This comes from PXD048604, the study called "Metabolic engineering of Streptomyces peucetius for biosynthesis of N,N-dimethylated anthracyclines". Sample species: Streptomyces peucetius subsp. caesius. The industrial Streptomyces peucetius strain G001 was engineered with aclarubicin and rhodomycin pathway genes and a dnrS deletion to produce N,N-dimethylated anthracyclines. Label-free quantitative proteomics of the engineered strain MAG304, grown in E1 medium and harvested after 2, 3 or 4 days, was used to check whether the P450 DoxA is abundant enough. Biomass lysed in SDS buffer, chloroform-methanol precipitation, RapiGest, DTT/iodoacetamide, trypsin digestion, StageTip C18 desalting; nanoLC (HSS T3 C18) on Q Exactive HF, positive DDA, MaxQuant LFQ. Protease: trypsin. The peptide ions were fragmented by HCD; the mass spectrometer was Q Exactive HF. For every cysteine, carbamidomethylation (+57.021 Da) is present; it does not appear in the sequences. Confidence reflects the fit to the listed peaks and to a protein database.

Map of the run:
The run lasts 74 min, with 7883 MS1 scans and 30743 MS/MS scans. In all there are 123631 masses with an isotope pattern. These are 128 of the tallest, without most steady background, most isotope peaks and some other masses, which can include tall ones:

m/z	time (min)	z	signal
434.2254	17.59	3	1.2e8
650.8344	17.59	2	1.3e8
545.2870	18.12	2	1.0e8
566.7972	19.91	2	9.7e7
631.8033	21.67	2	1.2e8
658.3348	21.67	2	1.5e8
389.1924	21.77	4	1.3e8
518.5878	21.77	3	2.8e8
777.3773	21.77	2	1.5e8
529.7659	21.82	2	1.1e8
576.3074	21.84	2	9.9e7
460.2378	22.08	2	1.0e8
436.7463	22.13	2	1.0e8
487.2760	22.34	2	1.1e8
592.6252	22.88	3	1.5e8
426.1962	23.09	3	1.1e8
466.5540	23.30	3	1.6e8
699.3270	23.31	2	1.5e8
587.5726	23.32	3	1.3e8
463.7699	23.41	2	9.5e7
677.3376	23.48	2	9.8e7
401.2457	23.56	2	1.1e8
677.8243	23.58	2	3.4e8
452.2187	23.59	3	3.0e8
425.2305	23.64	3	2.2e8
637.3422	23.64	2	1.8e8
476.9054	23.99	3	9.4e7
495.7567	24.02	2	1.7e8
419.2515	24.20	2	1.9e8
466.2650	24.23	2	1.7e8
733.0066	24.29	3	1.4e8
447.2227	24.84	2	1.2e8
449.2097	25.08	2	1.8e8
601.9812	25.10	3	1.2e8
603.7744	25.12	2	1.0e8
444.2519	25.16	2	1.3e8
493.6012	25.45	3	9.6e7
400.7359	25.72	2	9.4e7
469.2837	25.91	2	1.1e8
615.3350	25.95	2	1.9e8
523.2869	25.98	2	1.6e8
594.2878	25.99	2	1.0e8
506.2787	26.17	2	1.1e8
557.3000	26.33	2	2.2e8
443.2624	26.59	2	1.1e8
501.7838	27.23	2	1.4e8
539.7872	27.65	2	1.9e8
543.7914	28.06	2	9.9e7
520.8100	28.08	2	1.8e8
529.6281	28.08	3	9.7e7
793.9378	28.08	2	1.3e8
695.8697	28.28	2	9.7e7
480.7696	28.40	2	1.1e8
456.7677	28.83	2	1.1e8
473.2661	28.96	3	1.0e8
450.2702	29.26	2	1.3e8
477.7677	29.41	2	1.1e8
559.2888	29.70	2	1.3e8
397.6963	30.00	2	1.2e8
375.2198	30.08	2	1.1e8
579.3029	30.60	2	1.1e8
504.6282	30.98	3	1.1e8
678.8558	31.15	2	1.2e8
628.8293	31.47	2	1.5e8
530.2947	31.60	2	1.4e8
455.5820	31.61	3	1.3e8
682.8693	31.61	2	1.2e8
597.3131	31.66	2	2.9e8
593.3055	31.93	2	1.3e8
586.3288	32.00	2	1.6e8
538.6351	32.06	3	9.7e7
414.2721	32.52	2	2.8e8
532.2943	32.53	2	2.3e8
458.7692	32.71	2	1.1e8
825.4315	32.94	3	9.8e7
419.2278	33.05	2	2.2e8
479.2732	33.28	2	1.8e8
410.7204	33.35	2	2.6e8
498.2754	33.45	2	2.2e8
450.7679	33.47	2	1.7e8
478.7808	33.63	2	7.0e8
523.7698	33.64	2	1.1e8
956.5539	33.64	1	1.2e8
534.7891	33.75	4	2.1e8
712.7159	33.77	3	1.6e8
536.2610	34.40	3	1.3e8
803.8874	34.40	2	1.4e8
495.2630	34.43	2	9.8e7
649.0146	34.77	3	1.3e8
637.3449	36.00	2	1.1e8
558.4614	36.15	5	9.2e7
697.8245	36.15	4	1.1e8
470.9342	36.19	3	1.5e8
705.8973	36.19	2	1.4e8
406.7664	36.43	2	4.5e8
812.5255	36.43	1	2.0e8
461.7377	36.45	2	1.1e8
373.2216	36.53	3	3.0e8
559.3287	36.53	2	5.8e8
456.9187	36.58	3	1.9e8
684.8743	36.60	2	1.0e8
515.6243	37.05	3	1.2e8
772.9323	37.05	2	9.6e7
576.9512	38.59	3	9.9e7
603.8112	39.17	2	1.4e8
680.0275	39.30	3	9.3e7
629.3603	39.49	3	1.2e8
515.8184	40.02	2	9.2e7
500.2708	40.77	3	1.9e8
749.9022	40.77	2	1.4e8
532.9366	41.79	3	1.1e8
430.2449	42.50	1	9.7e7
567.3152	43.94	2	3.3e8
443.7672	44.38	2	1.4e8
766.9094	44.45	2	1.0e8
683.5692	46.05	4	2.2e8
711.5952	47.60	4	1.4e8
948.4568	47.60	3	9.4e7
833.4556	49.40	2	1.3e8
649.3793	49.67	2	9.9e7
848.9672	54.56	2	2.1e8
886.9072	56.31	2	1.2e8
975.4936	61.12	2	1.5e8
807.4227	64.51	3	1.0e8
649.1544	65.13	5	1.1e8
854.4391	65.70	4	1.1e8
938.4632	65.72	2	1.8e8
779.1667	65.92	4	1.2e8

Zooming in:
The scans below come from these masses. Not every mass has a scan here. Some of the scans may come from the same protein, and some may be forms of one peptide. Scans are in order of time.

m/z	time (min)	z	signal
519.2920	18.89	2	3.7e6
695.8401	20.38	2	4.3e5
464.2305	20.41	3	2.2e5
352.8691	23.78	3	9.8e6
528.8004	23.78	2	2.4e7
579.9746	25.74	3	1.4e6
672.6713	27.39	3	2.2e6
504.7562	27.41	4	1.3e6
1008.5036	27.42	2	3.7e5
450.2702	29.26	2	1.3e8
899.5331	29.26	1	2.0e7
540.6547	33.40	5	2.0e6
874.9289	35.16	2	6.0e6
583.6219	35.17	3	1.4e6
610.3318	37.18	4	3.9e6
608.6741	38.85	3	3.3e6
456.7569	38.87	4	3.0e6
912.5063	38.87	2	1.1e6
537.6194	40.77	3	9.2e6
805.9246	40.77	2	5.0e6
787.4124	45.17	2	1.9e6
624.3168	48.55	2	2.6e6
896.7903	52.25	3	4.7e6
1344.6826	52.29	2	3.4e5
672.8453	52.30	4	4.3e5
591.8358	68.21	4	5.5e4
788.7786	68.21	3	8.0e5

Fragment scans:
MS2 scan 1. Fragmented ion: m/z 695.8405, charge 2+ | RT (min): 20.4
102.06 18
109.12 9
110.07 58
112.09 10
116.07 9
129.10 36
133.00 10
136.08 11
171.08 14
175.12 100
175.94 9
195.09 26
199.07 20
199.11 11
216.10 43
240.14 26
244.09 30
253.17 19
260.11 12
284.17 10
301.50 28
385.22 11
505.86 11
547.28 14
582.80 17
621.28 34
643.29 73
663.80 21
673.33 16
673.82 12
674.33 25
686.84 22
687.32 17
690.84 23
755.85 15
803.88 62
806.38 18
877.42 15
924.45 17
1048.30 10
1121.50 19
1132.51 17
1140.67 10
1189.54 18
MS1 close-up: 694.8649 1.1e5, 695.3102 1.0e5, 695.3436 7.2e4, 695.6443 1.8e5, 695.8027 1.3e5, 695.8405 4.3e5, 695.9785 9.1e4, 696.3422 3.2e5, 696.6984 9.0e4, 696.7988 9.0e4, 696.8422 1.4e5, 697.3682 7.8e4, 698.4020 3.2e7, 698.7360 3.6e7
Candidate: LRDEAGGGPAYER
Est. probability: 90%
Fragment matches: 175.12 [y1], 806.38 [y8], 877.42 [y9], 1121.50 [y11], 385.22 [b3], 924.45 [b10], 674.33 [y6-H2O], 253.17 [b2-NH3], 686.84 [p-H2O++], 687.32 [p-NH3++], 102.06 [imm. E], 112.09 [imm. R-NH3], 136.08 [imm. Y]

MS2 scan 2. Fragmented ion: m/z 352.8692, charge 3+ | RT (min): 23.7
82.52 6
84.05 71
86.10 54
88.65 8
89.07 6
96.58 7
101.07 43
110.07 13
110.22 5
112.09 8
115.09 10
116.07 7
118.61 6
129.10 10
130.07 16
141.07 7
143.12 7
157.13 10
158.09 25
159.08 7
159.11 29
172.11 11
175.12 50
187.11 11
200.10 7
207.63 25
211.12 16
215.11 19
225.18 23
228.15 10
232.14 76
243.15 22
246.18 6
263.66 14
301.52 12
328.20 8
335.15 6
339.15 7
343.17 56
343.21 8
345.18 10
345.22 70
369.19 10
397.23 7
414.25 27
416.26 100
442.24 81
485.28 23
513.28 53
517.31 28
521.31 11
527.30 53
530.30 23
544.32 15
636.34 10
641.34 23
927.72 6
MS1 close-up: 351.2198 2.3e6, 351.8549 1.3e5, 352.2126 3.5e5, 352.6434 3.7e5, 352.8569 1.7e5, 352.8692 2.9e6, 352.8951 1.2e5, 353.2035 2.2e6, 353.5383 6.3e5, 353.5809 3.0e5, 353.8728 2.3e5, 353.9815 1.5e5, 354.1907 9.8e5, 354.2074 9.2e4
Candidate: ARDVAQALGR
Est. probability: 99%
Protein: Prephenate dehydrogenase (OGH68_01265, A0ABY6HZU7)
Fragment matches: 175.12 [y1], 232.14 [y2], 345.22 [y3], 416.26 [y4], 544.32 [y5], 228.15 [b2], 343.17 [b3], 442.24 [b4], 513.28 [b5], 641.34 [b6], 158.09 [y1-NH3], 215.11 [y2-NH3], 328.20 [y3-NH3], 527.30 [y5-NH3], 211.12 [b2-NH3], 414.25 [a4], 485.28 [a5], 172.11 [internal-AQ-CO], 200.10 [internal-AQ], 84.05 [imm. Q-NH3], 86.10 [imm. L/I], 101.07 [imm. Q], 112.09 [imm. R-NH3]

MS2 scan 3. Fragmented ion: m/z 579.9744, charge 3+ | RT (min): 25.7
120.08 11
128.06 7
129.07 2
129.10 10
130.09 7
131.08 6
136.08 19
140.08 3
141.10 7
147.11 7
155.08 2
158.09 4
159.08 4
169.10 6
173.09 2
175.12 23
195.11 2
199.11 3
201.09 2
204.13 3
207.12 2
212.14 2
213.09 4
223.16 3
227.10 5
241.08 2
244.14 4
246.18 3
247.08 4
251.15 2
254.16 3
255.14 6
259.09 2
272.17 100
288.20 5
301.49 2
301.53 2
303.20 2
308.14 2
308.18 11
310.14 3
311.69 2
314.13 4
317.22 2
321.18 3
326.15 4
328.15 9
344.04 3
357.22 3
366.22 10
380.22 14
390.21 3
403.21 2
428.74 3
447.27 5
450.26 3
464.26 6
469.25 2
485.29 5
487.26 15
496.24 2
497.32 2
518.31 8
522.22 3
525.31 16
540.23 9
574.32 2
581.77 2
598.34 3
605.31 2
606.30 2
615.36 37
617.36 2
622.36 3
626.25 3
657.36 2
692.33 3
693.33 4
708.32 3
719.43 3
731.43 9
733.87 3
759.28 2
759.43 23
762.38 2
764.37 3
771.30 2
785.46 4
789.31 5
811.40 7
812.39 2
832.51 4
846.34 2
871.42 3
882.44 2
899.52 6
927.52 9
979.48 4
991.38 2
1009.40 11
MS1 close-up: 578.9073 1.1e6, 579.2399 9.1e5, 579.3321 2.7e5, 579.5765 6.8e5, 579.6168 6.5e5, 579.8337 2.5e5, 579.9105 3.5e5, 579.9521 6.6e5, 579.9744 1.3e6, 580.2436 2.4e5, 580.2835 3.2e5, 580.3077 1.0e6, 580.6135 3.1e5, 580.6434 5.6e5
Candidate: SRIPAPHPAPETPDPR
Est. probability: 99%
Fragment matches: 175.12 [y1], 272.17 [y2], 811.40 [y7], 882.44 [y8], 979.48 [y9], 244.14 [b2], 357.22 [b3], 525.31 [b5], 622.36 [b6], 311.69 [b6++], 759.43 [b7], 380.22 [b7++], 428.74 [b8++], 927.52 [b9], 464.26 [b9++], 733.87 [b14++], 158.09 [y1-NH3], 254.16 [y2-H2O], 255.14 [y2-NH3], 497.32 [a5], 731.43 [a7], 899.52 [a9], 310.14 [internal-PDP], 314.13 [internal-TPD], 328.15 [internal-PET], 403.21 [internal-PAPH], 496.24 [internal-PAPET], 540.23 [internal-PETPD]
Probably co-isolated: GTHSGADYYGIPASGRK, charge 3, m/z 579.62; its peaks: 147.11 [y1], 159.08 [b2], 447.27 [y4], 518.31 [y5], 615.36 [y6], 626.25 [b7], 1009.40 [b10]

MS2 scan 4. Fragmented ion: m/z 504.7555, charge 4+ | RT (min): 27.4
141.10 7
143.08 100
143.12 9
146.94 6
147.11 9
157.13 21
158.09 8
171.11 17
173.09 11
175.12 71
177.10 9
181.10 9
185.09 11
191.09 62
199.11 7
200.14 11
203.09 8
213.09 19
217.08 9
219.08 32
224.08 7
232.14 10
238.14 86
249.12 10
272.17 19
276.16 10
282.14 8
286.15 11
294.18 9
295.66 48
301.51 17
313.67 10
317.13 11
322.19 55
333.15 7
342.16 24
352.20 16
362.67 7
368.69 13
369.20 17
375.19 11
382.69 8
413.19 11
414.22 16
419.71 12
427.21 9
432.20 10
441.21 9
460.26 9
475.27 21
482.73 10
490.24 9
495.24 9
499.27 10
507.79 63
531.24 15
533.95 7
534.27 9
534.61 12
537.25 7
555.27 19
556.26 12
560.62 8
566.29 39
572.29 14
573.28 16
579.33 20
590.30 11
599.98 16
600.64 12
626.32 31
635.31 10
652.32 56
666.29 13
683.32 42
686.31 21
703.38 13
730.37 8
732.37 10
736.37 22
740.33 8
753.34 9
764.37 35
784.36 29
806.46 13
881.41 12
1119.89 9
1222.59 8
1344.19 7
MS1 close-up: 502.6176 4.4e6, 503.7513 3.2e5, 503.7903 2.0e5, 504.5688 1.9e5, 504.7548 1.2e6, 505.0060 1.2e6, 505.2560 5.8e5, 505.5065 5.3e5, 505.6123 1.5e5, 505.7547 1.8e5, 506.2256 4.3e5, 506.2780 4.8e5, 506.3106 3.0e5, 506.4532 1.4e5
Candidate: SMTPGERQDPTIIN[Deamidated]GSRR
Est. probability: 90%
Fragment matches: 175.12 [y1], 475.27 [y4], 238.14 [y4++], 590.30 [y5], 295.66 [y5++], 703.38 [y6], 352.20 [y6++], 507.79 [y9++], 533.95 [y14+++], 566.29 [y15+++], 599.98 [y16+++], 219.08 [b2], 158.09 [y1-NH3], 572.29 [y5-H2O], 573.28 [y5-NH3], 499.27 [y9-NH3++], 191.09 [a2], 683.32 [internal-PGERQD]

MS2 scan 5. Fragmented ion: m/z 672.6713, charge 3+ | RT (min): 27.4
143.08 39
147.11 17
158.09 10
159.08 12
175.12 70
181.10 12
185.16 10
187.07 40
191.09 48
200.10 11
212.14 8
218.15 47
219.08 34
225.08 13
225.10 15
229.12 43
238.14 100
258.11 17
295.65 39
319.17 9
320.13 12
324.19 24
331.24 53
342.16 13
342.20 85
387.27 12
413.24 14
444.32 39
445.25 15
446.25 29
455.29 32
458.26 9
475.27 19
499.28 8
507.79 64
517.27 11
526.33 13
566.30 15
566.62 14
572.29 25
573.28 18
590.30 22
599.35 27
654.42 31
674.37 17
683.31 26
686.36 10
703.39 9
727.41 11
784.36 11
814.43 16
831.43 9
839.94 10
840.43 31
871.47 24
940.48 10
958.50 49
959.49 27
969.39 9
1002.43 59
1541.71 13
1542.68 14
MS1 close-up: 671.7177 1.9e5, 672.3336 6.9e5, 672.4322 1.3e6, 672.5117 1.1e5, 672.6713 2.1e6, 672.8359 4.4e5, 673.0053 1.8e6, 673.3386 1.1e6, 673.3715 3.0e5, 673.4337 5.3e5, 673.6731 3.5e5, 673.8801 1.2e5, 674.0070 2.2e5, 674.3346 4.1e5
The same neutral mass as scan 4, at another charge and at about the same time. Recurring here: scan 4's y1, y4, y4++, y5, y5++, y6, y9++ and y15+++.
Candidate: SMTPGERQDPTIIN[Deamidated]GSRR
Est. probability: 90%
Fragment matches: 175.12 [y1], 475.27 [y4], 238.14 [y4++], 590.30 [y5], 295.65 [y5++], 703.39 [y6], 507.79 [y9++], 566.30 [y15+++], 219.08 [b2], 320.13 [b3], 1002.43 [b9], 158.09 [y1-NH3], 572.29 [y5-H2O], 573.28 [y5-NH3], 686.36 [y6-NH3], 499.28 [y9-NH3++], 839.94 [y15-H2O++], 840.43 [y15-NH3++], 191.09 [a2], 342.20 [internal-IIN[Deamidated]], 683.31 [internal-PGERQD]

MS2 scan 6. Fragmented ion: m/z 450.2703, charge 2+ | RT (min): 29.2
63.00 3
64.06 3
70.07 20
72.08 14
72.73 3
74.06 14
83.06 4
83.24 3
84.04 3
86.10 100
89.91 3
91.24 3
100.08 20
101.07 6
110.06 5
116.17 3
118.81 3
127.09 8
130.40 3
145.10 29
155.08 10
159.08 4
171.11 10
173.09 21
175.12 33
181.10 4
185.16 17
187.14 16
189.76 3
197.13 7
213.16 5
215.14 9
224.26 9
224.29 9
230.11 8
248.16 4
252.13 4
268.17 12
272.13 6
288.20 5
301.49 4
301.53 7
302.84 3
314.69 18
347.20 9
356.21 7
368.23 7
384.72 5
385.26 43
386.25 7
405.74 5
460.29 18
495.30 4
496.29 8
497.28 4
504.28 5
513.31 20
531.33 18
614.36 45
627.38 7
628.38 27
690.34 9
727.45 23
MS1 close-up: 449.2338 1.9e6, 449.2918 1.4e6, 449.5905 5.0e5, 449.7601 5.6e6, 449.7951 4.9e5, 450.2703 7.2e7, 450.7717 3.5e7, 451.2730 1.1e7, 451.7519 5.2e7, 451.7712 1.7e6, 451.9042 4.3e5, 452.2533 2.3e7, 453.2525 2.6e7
Candidate: ATLTQPLR
Est. probability: 99%
Protein: Alpha/beta hydrolase (OGH68_32100, A0ABY6IIC4)
Fragment matches: 175.12 [y1], 288.20 [y2], 385.26 [y3], 513.31 [y4], 614.36 [y5], 727.45 [y6], 173.09 [b2], 368.23 [y3-NH3], 496.29 [y4-NH3], 405.74 [y7-H2O++], 155.08 [b2-H2O], 268.17 [b3-H2O], 145.10 [a2], 187.14 [internal-TL-CO], 197.13 [internal-TL-H2O], 215.14 [internal-TL], 230.11 [internal-TQ], 70.07 [imm. P], 74.06 [imm. T], 84.04 [imm. Q-NH3], 86.10 [imm. L/I], 101.07 [imm. Q]

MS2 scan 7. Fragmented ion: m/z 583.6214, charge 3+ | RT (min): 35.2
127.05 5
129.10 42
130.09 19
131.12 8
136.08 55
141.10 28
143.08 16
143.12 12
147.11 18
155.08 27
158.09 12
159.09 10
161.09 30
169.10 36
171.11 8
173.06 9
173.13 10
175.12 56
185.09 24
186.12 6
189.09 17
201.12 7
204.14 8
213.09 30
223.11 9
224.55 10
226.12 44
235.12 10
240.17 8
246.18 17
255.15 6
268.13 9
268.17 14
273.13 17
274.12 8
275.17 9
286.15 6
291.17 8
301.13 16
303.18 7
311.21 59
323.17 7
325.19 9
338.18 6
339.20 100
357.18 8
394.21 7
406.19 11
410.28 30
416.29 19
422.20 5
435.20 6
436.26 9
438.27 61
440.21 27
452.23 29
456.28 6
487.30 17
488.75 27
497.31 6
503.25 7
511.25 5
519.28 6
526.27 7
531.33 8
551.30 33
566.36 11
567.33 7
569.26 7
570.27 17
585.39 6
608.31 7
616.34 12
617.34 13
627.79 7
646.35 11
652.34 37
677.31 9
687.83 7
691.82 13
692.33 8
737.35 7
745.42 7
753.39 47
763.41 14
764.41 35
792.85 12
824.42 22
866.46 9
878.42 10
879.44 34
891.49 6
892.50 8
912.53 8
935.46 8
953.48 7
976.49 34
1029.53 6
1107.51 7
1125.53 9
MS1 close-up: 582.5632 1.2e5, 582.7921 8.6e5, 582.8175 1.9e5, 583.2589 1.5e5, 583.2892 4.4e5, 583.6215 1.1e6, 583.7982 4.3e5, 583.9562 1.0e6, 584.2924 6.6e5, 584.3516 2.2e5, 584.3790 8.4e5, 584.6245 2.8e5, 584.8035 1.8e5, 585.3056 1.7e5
Candidate: TSPAPGIGDEATTVNYR
Est. probability: 99%
Fragment matches: 175.12 [y1], 338.18 [y2], 452.23 [y3], 551.30 [y4], 652.34 [y5], 753.39 [y6], 824.42 [y7], 953.48 [y8], 1125.53 [y10], 189.09 [b2], 357.18 [b4], 511.25 [b6], 158.09 [y1-NH3], 435.20 [y3-NH3], 935.46 [y8-H2O], 1107.51 [y10-H2O], 687.83 [y13-H2O++], 268.13 [b3-H2O], 161.09 [a2], 226.12 [internal-APG], 268.17 [internal-PGI], 323.17 [internal-PAPG], 325.19 [internal-PGIG], 339.20 [internal-APGI], 436.26 [internal-PAPGI], 440.21 [internal-PGIGD], 569.26 [internal-PGIGDE], 136.08 [imm. Y]

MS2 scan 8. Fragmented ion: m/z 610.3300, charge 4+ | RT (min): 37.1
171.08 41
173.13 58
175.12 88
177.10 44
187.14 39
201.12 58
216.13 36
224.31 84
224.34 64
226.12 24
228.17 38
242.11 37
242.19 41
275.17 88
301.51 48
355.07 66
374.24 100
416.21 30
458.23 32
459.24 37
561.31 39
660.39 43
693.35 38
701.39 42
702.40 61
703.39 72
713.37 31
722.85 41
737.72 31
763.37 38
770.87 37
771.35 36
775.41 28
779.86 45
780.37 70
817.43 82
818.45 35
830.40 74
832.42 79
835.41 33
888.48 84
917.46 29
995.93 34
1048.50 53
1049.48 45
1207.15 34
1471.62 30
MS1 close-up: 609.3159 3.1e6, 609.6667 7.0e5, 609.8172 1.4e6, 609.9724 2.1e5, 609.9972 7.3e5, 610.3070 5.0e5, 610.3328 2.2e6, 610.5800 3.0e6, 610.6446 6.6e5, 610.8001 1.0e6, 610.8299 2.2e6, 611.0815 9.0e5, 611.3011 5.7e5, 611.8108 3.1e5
Candidate: KVSATIAVKDVDDAHATLNDVGAK
Est. probability: 90%
Fragment matches: 275.17 [y3], 374.24 [y4], 817.43 [y8], 888.48 [y9], 713.37 [y14++], 770.87 [y15++], 737.72 [y22+++], 228.17 [b2], 201.12 [y2-NH3], 458.23 [internal-KDVD]

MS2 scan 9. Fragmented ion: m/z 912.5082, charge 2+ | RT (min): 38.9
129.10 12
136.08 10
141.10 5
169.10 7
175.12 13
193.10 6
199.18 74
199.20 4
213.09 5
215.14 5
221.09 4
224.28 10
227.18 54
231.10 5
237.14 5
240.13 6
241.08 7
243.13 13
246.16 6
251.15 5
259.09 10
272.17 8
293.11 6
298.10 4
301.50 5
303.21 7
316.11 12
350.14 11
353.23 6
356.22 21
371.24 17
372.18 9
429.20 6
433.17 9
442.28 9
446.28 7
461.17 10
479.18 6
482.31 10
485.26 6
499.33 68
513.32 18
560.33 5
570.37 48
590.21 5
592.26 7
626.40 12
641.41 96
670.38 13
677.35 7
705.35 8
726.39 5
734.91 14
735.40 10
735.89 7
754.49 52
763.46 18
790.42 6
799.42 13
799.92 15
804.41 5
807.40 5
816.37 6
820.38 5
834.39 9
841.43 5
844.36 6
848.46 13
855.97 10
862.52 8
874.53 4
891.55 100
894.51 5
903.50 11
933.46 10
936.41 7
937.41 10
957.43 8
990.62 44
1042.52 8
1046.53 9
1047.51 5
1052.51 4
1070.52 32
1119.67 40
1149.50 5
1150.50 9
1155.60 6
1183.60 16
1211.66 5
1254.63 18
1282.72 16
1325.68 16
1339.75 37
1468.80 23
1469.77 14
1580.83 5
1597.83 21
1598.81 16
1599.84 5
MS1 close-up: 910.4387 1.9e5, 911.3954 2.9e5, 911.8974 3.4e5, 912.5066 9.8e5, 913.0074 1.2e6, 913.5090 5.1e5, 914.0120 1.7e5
Candidate: LLEEGYEVHIAAPVRK
Est. probability: 99%
Fragment matches: 303.21 [y2], 499.33 [y4], 570.37 [y5], 641.41 [y6], 754.49 [y7], 891.55 [y8], 446.28 [y8++], 990.62 [y9], 1119.67 [y10], 560.33 [y10++], 1282.72 [y11], 1339.75 [y12], 670.38 [y12++], 1468.80 [y13], 734.91 [y13++], 1597.83 [y14], 799.42 [y14++], 855.97 [y15++], 227.18 [b2], 356.22 [b3], 485.26 [b4], 705.35 [b6], 834.39 [b7], 933.46 [b8], 1070.52 [b9], 1183.60 [b10], 1254.63 [b11], 1325.68 [b12], 129.10 [y1-H2O], 482.31 [y4-NH3], 874.53 [y8-NH3], 726.39 [y13-NH3++], 790.42 [y14-H2O++], 816.37 [b7-H2O], 1052.51 [b9-H2O], 199.18 [a2], 677.35 [a6], 1042.52 [a9], 1155.60 [a10], 903.50 [p-H2O++], 141.10 [internal-AP-CO], 169.10 [internal-AP], 193.10 [internal-GY-CO], 215.14 [internal-LE-CO], 221.09 [internal-GY], 231.10 [internal-EE-CO], 237.14 [internal-VH], 240.13 [internal-AAP], 241.08 [internal-EE-H2O], 243.13 [internal-LE], 251.15 [internal-HI], 259.09 [internal-EE], 293.11 [internal-YE], 298.10 [internal-EEG-H2O], 316.11 [internal-EEG], 350.14 [internal-EGY], 353.23 [internal-PVR], 372.18 [internal-LEE], 429.20 [internal-LEEG], 479.18 [internal-EEGY], 136.08 [imm. Y], 799.92 [y14++ M+1]

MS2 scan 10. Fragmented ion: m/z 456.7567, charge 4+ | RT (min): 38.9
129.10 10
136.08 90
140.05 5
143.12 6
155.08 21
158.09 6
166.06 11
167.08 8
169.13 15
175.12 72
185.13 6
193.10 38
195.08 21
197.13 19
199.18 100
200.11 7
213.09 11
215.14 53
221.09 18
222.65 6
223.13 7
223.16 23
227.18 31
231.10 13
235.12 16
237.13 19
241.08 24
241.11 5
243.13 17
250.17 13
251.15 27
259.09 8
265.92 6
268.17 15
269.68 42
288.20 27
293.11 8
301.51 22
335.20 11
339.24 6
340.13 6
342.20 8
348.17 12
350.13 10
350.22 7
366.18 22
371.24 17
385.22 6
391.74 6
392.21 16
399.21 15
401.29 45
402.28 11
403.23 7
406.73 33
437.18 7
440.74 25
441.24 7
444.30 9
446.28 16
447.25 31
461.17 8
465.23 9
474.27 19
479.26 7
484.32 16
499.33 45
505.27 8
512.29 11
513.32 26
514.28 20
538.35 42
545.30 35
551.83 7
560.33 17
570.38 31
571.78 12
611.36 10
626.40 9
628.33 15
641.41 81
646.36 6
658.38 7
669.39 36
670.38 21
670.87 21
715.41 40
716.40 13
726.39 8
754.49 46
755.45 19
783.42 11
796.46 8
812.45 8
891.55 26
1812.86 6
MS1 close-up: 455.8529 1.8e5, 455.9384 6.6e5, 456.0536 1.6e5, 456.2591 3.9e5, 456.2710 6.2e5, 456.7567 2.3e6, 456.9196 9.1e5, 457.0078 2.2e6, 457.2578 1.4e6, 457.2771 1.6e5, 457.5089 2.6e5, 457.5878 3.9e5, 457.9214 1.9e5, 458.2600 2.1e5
The same neutral mass as scan 9, in a different charge state and at about the same time. Recurring here: that scan's y4, y5, y6, y7, y8, y8++, y10++ and y12++.
Candidate: LLEEGYEVHIAAPVRK
Est. probability: 99%
Fragment matches: 402.28 [y3], 499.33 [y4], 250.17 [y4++], 570.38 [y5], 641.41 [y6], 754.49 [y7], 891.55 [y8], 446.28 [y8++], 560.33 [y10++], 670.38 [y12++], 447.25 [y12+++], 227.18 [b2], 129.10 [y1-H2O], 551.83 [y10-NH3++], 726.39 [y13-NH3++], 199.18 [a2], 268.17 [internal-APV], 348.17 [internal-EVH-H2O], 350.13 [internal-EGY], 350.22 [internal-VHI], 366.18 [internal-EVH], 479.26 [internal-EVHI], 136.08 [imm. Y]
Probably co-isolated: VPGIAALDR, charge 2, m/z 456.27; its peaks: 175.12 [y1], 197.13 [b2], 403.23 [y3], 474.27 [y4], 545.30 [y5], 715.41 [y7]

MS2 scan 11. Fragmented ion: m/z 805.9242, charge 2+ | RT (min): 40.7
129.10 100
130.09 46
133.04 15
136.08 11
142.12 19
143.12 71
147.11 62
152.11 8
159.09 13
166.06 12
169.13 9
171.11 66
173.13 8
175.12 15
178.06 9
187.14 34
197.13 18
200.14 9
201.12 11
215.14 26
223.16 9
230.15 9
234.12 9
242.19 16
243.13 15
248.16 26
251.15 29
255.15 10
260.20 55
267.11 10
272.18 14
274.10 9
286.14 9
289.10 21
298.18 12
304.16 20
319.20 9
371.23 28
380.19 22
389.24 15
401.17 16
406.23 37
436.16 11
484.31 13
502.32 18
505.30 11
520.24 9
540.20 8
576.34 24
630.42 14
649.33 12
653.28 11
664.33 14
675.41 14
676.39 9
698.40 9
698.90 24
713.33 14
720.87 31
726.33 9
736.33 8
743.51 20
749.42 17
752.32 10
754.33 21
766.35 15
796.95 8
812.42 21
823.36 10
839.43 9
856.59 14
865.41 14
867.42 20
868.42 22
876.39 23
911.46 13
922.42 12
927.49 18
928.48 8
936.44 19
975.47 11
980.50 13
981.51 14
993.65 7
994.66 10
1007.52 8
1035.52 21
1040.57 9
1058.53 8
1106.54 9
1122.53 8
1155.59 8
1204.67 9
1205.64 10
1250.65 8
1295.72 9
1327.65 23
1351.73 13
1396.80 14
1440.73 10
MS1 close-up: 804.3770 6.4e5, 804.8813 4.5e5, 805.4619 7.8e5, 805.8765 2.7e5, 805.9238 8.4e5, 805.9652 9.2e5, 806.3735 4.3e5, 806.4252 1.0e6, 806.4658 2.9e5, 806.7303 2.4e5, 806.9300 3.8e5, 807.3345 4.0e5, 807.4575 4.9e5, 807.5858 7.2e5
Candidate: AVLGDDLDHVAVSATK
Est. probability: 99%
Fragment matches: 147.11 [y1], 248.16 [y2], 319.20 [y3], 406.23 [y4], 505.30 [y5], 576.34 [y6], 675.41 [y7], 927.49 [y9], 1040.57 [y10], 1155.59 [y11], 1327.65 [y13], 664.33 [y13++], 1440.73 [y14], 720.87 [y14++], 171.11 [b2], 936.44 [b9], 1035.52 [b10], 1106.54 [b11], 129.10 [y1-H2O], 130.09 [y1-NH3], 230.15 [y2-H2O], 143.12 [a2], 1007.52 [a10], 286.14 [internal-LGD], 401.17 [internal-LGDD]
Probably co-isolated: LTTGDEHIIKIELK, charge 2, m/z 805.46; its peaks: 215.14 [b2], 260.20 [y2], 389.24 [y3], 502.32 [y4], 630.42 [y5], 743.51 [y6], 856.59 [y7], 867.42 [b8], 993.65 [y8]

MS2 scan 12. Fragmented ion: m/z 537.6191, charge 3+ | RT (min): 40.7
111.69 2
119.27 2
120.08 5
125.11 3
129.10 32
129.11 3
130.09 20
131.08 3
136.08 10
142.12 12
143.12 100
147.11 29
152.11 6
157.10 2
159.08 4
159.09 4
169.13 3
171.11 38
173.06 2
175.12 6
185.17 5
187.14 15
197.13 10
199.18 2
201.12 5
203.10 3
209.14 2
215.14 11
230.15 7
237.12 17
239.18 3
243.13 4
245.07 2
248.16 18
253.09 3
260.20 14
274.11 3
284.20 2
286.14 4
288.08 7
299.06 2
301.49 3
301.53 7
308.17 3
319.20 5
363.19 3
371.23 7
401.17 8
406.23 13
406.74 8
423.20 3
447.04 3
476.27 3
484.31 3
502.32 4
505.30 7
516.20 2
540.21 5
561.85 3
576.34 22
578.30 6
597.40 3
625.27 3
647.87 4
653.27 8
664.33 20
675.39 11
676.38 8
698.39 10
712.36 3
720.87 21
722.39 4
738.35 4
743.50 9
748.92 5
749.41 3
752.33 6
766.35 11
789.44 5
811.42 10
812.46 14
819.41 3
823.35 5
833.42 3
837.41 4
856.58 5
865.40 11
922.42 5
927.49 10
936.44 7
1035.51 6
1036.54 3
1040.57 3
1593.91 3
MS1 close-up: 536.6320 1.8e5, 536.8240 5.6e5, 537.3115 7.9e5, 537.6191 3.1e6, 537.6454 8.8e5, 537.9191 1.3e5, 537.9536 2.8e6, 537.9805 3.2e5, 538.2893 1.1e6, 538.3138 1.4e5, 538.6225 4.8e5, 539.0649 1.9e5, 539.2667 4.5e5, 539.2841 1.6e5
Same neutral mass as scan 11, in a different charge state and at about the same time. The peaks in common include that scan's y3, y4, y5, y6, y9, y10, y13++ and y14++.
Candidate: AVLGDDLDHVAVSATK
Est. probability: 99%
Fragment matches: 147.11 [y1], 248.16 [y2], 319.20 [y3], 406.23 [y4], 505.30 [y5], 576.34 [y6], 812.46 [y8], 406.74 [y8++], 927.49 [y9], 1040.57 [y10], 578.30 [y11++], 664.33 [y13++], 720.87 [y14++], 171.11 [b2], 284.20 [b3], 936.44 [b9], 1035.51 [b10], 129.10 [y1-H2O], 130.09 [y1-NH3], 230.15 [y2-H2O], 143.12 [a2], 131.08 [internal-SA-CO], 159.08 [internal-SA], 173.06 [internal-GD], 253.09 [internal-DH], 286.14 [internal-LGD], 288.08 [internal-GDD], 308.17 [internal-HVA], 401.17 [internal-LGDD], 423.20 [internal-DHVA]

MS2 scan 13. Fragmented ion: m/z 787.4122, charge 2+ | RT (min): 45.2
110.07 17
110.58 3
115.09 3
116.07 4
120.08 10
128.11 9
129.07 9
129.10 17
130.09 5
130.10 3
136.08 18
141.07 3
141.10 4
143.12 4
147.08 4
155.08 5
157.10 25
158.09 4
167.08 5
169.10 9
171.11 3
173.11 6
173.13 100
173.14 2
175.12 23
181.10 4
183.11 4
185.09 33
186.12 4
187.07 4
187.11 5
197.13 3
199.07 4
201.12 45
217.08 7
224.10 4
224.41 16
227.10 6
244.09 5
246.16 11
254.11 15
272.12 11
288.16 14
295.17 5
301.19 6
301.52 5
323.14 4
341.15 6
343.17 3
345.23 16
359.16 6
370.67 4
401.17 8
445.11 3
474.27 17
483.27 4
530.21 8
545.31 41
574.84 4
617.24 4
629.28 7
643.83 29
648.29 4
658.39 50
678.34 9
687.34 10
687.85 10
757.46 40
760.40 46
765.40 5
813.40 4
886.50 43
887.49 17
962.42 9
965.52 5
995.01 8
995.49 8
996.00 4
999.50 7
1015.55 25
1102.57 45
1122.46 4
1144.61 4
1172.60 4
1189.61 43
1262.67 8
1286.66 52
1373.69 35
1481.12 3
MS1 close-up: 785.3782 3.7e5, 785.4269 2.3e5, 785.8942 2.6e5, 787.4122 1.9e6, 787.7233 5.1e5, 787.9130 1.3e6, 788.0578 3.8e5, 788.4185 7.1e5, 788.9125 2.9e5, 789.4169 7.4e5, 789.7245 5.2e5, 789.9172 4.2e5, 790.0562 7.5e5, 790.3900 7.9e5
Candidate: TVSPSSEEVLAEVAR
Est. probability: 99%
Fragment matches: 175.12 [y1], 246.16 [y2], 345.23 [y3], 474.27 [y4], 545.31 [y5], 658.39 [y6], 757.46 [y7], 886.50 [y8], 1015.55 [y9], 1102.57 [y10], 1189.61 [y11], 1286.66 [y12], 643.83 [y12++], 1373.69 [y13], 687.34 [y13++], 201.12 [b2], 288.16 [b3], 158.09 [y1-NH3], 678.34 [y13-H2O++], 183.11 [b2-H2O], 173.13 [a2], 143.12 [internal-VA-CO], 157.10 [internal-SP-CO], 167.08 [internal-SP-H2O], 169.10 [internal-VS-H2O], 171.11 [internal-VA], 185.09 [internal-SP], 187.11 [internal-VS], 199.07 [internal-SE-H2O], 217.08 [internal-SE], 254.11 [internal-SPS-H2O], 272.12 [internal-SPS], 359.16 [internal-SPSS], 401.17 [internal-PSSE], 687.85 [y13++ M+1]

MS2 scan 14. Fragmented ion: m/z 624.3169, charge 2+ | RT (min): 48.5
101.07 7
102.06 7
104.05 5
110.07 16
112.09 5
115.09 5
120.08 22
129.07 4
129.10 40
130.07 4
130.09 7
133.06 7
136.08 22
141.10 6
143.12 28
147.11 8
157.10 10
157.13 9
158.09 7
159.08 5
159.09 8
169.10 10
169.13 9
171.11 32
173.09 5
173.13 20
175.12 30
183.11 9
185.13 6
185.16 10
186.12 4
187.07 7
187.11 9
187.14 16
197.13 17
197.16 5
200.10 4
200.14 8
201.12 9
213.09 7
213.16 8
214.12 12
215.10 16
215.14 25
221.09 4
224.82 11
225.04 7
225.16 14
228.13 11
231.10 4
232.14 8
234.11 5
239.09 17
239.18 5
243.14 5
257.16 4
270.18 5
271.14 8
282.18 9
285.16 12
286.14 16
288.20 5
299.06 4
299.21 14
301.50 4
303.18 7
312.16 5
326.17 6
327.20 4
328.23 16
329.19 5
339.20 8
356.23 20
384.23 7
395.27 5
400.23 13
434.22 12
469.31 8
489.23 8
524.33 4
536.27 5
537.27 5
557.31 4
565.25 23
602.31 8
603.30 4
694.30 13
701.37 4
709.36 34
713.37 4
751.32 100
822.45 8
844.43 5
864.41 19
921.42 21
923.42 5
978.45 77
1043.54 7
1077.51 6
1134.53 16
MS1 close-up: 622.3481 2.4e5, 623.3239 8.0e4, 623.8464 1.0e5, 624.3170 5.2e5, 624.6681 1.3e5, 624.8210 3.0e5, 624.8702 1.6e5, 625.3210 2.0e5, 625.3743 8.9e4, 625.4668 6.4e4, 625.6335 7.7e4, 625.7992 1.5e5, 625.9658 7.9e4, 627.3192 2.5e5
Candidate: IGVGGIGEMMAGR
Est. probability: 99%
Fragment matches: 175.12 [y1], 232.14 [y2], 303.18 [y3], 434.22 [y4], 565.25 [y5], 694.30 [y6], 751.32 [y7], 864.41 [y8], 921.42 [y9], 978.45 [y10], 1077.51 [y11], 1134.53 [y12], 171.11 [b2], 270.18 [b3], 327.20 [b4], 384.23 [b5], 158.09 [y1-NH3], 143.12 [a2], 299.21 [a4], 356.23 [a5], 214.12 [internal-GVG], 228.13 [internal-GGI], 271.14 [internal-GVGG], 285.16 [internal-GGIG], 102.06 [imm. E], 104.05 [imm. M], 112.09 [imm. R-NH3]

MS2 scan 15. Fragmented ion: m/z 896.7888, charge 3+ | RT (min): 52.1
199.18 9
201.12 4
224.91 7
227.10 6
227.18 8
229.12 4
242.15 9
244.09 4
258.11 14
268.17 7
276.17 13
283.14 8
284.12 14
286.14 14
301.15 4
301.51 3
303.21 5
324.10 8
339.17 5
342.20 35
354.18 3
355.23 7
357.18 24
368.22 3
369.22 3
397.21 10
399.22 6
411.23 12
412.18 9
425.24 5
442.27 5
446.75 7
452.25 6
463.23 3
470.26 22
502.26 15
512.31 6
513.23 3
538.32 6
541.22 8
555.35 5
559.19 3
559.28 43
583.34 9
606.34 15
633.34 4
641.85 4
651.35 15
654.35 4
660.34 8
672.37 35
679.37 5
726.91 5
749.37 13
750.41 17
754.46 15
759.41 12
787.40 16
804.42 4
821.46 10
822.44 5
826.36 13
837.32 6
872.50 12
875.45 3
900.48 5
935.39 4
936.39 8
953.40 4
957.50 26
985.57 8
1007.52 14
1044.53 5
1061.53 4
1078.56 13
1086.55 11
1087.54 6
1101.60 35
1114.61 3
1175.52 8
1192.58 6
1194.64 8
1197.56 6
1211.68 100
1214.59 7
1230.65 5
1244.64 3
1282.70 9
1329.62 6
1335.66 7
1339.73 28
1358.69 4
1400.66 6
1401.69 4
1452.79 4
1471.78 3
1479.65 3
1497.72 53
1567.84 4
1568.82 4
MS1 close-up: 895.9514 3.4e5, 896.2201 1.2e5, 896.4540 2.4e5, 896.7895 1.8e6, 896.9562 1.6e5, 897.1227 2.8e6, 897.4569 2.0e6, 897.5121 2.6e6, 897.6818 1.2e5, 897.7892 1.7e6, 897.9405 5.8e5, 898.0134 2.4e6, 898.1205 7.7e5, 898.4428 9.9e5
Candidate: APANPTVVAADAIPADQEGLDIGPETR
Est. probability: 99%
Fragment matches: 276.17 [y2], 502.26 [y4], 559.28 [y5], 672.37 [y6], 787.40 [y7], 900.48 [y8], 957.50 [y9], 1086.55 [y10], 1214.59 [y11], 1329.62 [y12], 1400.66 [y13], 1497.72 [y14], 749.37 [y14++], 354.18 [b4], 651.35 [b7], 750.41 [b8], 821.46 [b9], 1007.52 [b11], 1078.56 [b12], 1197.56 [y11-NH3], 633.34 [b7-H2O], 804.42 [b9-NH3], 875.45 [b10-NH3], 1061.53 [b12-NH3], 242.15 [internal-VAA], 258.11 [internal-AAD], 268.17 [internal-IGP], 283.14 [internal-PAN], 284.12 [internal-PAD], 286.14 [internal-GLD], 342.20 [internal-LDI], 357.18 [internal-VAAD], 397.21 [internal-DAIP], 399.22 [internal-GLDI], 412.18 [internal-PADQ], 541.22 [internal-PADQE]

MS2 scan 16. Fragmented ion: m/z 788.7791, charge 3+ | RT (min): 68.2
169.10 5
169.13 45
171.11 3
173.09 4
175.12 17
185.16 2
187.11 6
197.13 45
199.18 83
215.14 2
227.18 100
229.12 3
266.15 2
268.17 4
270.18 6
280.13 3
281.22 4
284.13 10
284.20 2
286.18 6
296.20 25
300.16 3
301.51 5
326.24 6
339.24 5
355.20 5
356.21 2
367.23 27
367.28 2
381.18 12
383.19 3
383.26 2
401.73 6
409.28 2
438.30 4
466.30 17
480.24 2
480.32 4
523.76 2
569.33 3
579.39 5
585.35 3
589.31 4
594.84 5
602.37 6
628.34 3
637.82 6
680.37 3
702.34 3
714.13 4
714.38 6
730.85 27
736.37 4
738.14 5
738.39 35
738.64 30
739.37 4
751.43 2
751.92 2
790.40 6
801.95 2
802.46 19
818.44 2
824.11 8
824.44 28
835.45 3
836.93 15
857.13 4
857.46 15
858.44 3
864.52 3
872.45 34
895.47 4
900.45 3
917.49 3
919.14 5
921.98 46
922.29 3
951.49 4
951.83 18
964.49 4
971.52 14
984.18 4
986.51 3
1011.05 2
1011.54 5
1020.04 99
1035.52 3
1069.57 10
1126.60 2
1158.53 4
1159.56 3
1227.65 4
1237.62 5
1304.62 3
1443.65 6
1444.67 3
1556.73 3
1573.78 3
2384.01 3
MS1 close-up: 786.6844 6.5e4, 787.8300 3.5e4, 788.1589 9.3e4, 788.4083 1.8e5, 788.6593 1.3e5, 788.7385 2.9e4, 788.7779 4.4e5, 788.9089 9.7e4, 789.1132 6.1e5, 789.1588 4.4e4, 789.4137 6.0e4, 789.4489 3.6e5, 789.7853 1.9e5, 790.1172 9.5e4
Candidate: LLVPVVAVLGEVEEDAETGLRR
Est. probability: 99%
Fragment matches: 175.12 [y1], 602.37 [y5], 802.46 [y7], 401.73 [y7++], 917.49 [y8], 523.76 [y9++], 637.82 [y11++], 702.34 [y12++], 730.85 [y13++], 1573.78 [y14], 836.93 [y15++], 872.45 [y16++], 921.98 [y17++], 971.52 [y18++], 1020.04 [y19++], 680.37 [y19+++], 1069.57 [y20++], 227.18 [b2], 326.24 [b3], 585.35 [y5-NH3], 900.45 [y8-NH3], 1158.53 [y10-NH3], 1011.54 [y19-NH3++], 199.18 [a2], 169.13 [internal-VP-CO], 171.11 [internal-VA], 197.13 [internal-VP], 229.12 [internal-EV], 270.18 [internal-VVA], 284.20 [internal-AVL], 296.20 [internal-VPV], 300.16 [internal-LGE], 367.23 [internal-PVVA], 383.26 [internal-VAVL], 409.28 [internal-LVPV], 466.30 [internal-PVVAV], 579.39 [internal-PVVAVL]

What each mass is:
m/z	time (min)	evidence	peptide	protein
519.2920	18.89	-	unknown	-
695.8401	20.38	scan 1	LRDEAGGGPAYER	-
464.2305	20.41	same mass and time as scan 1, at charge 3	LRDEAGGGPAYER	-
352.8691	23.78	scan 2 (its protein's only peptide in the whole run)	ARDVAQALGR	Prephenate dehydrogenase (A0ABY6HZU7) (rests on one peptide)
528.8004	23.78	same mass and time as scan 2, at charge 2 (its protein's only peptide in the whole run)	ARDVAQALGR	Prephenate dehydrogenase (A0ABY6HZU7) (rests on one peptide)
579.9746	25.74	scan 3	SRIPAPHPAPETPDPR	-
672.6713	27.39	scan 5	SMTPGERQDPTIIN[Deamidated]GSRR	-
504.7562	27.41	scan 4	SMTPGERQDPTIIN[Deamidated]GSRR	-
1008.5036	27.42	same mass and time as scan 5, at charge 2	SMTPGERQDPTIIN[Deamidated]GSRR	-
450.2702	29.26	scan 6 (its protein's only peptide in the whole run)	ATLTQPLR	Alpha/beta hydrolase (A0ABY6IIC4) (rests on one peptide)
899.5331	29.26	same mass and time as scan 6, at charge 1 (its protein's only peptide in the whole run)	ATLTQPLR	Alpha/beta hydrolase (A0ABY6IIC4) (rests on one peptide)
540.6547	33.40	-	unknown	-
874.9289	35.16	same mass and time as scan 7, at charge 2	TSPAPGIGDEATTVNYR	-
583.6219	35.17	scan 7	TSPAPGIGDEATTVNYR	-
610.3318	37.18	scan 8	KVSATIAVKDVDDAHATLNDVGAK	-
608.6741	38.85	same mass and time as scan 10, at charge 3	LLEEGYEVHIAAPVRK	-
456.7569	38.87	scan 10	LLEEGYEVHIAAPVRK	-
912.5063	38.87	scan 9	LLEEGYEVHIAAPVRK	-
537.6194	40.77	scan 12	AVLGDDLDHVAVSATK	-
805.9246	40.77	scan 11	AVLGDDLDHVAVSATK	-
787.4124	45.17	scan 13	TVSPSSEEVLAEVAR	-
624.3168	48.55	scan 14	IGVGGIGEMMAGR	-
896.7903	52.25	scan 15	APANPTVVAADAIPADQEGLDIGPETR	-
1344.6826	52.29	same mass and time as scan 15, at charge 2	APANPTVVAADAIPADQEGLDIGPETR	-
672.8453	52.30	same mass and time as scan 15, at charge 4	APANPTVVAADAIPADQEGLDIGPETR	-
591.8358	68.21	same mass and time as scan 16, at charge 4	LLVPVVAVLGEVEEDAETGLRR	-
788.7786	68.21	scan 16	LLVPVVAVLGEVEEDAETGLRR	-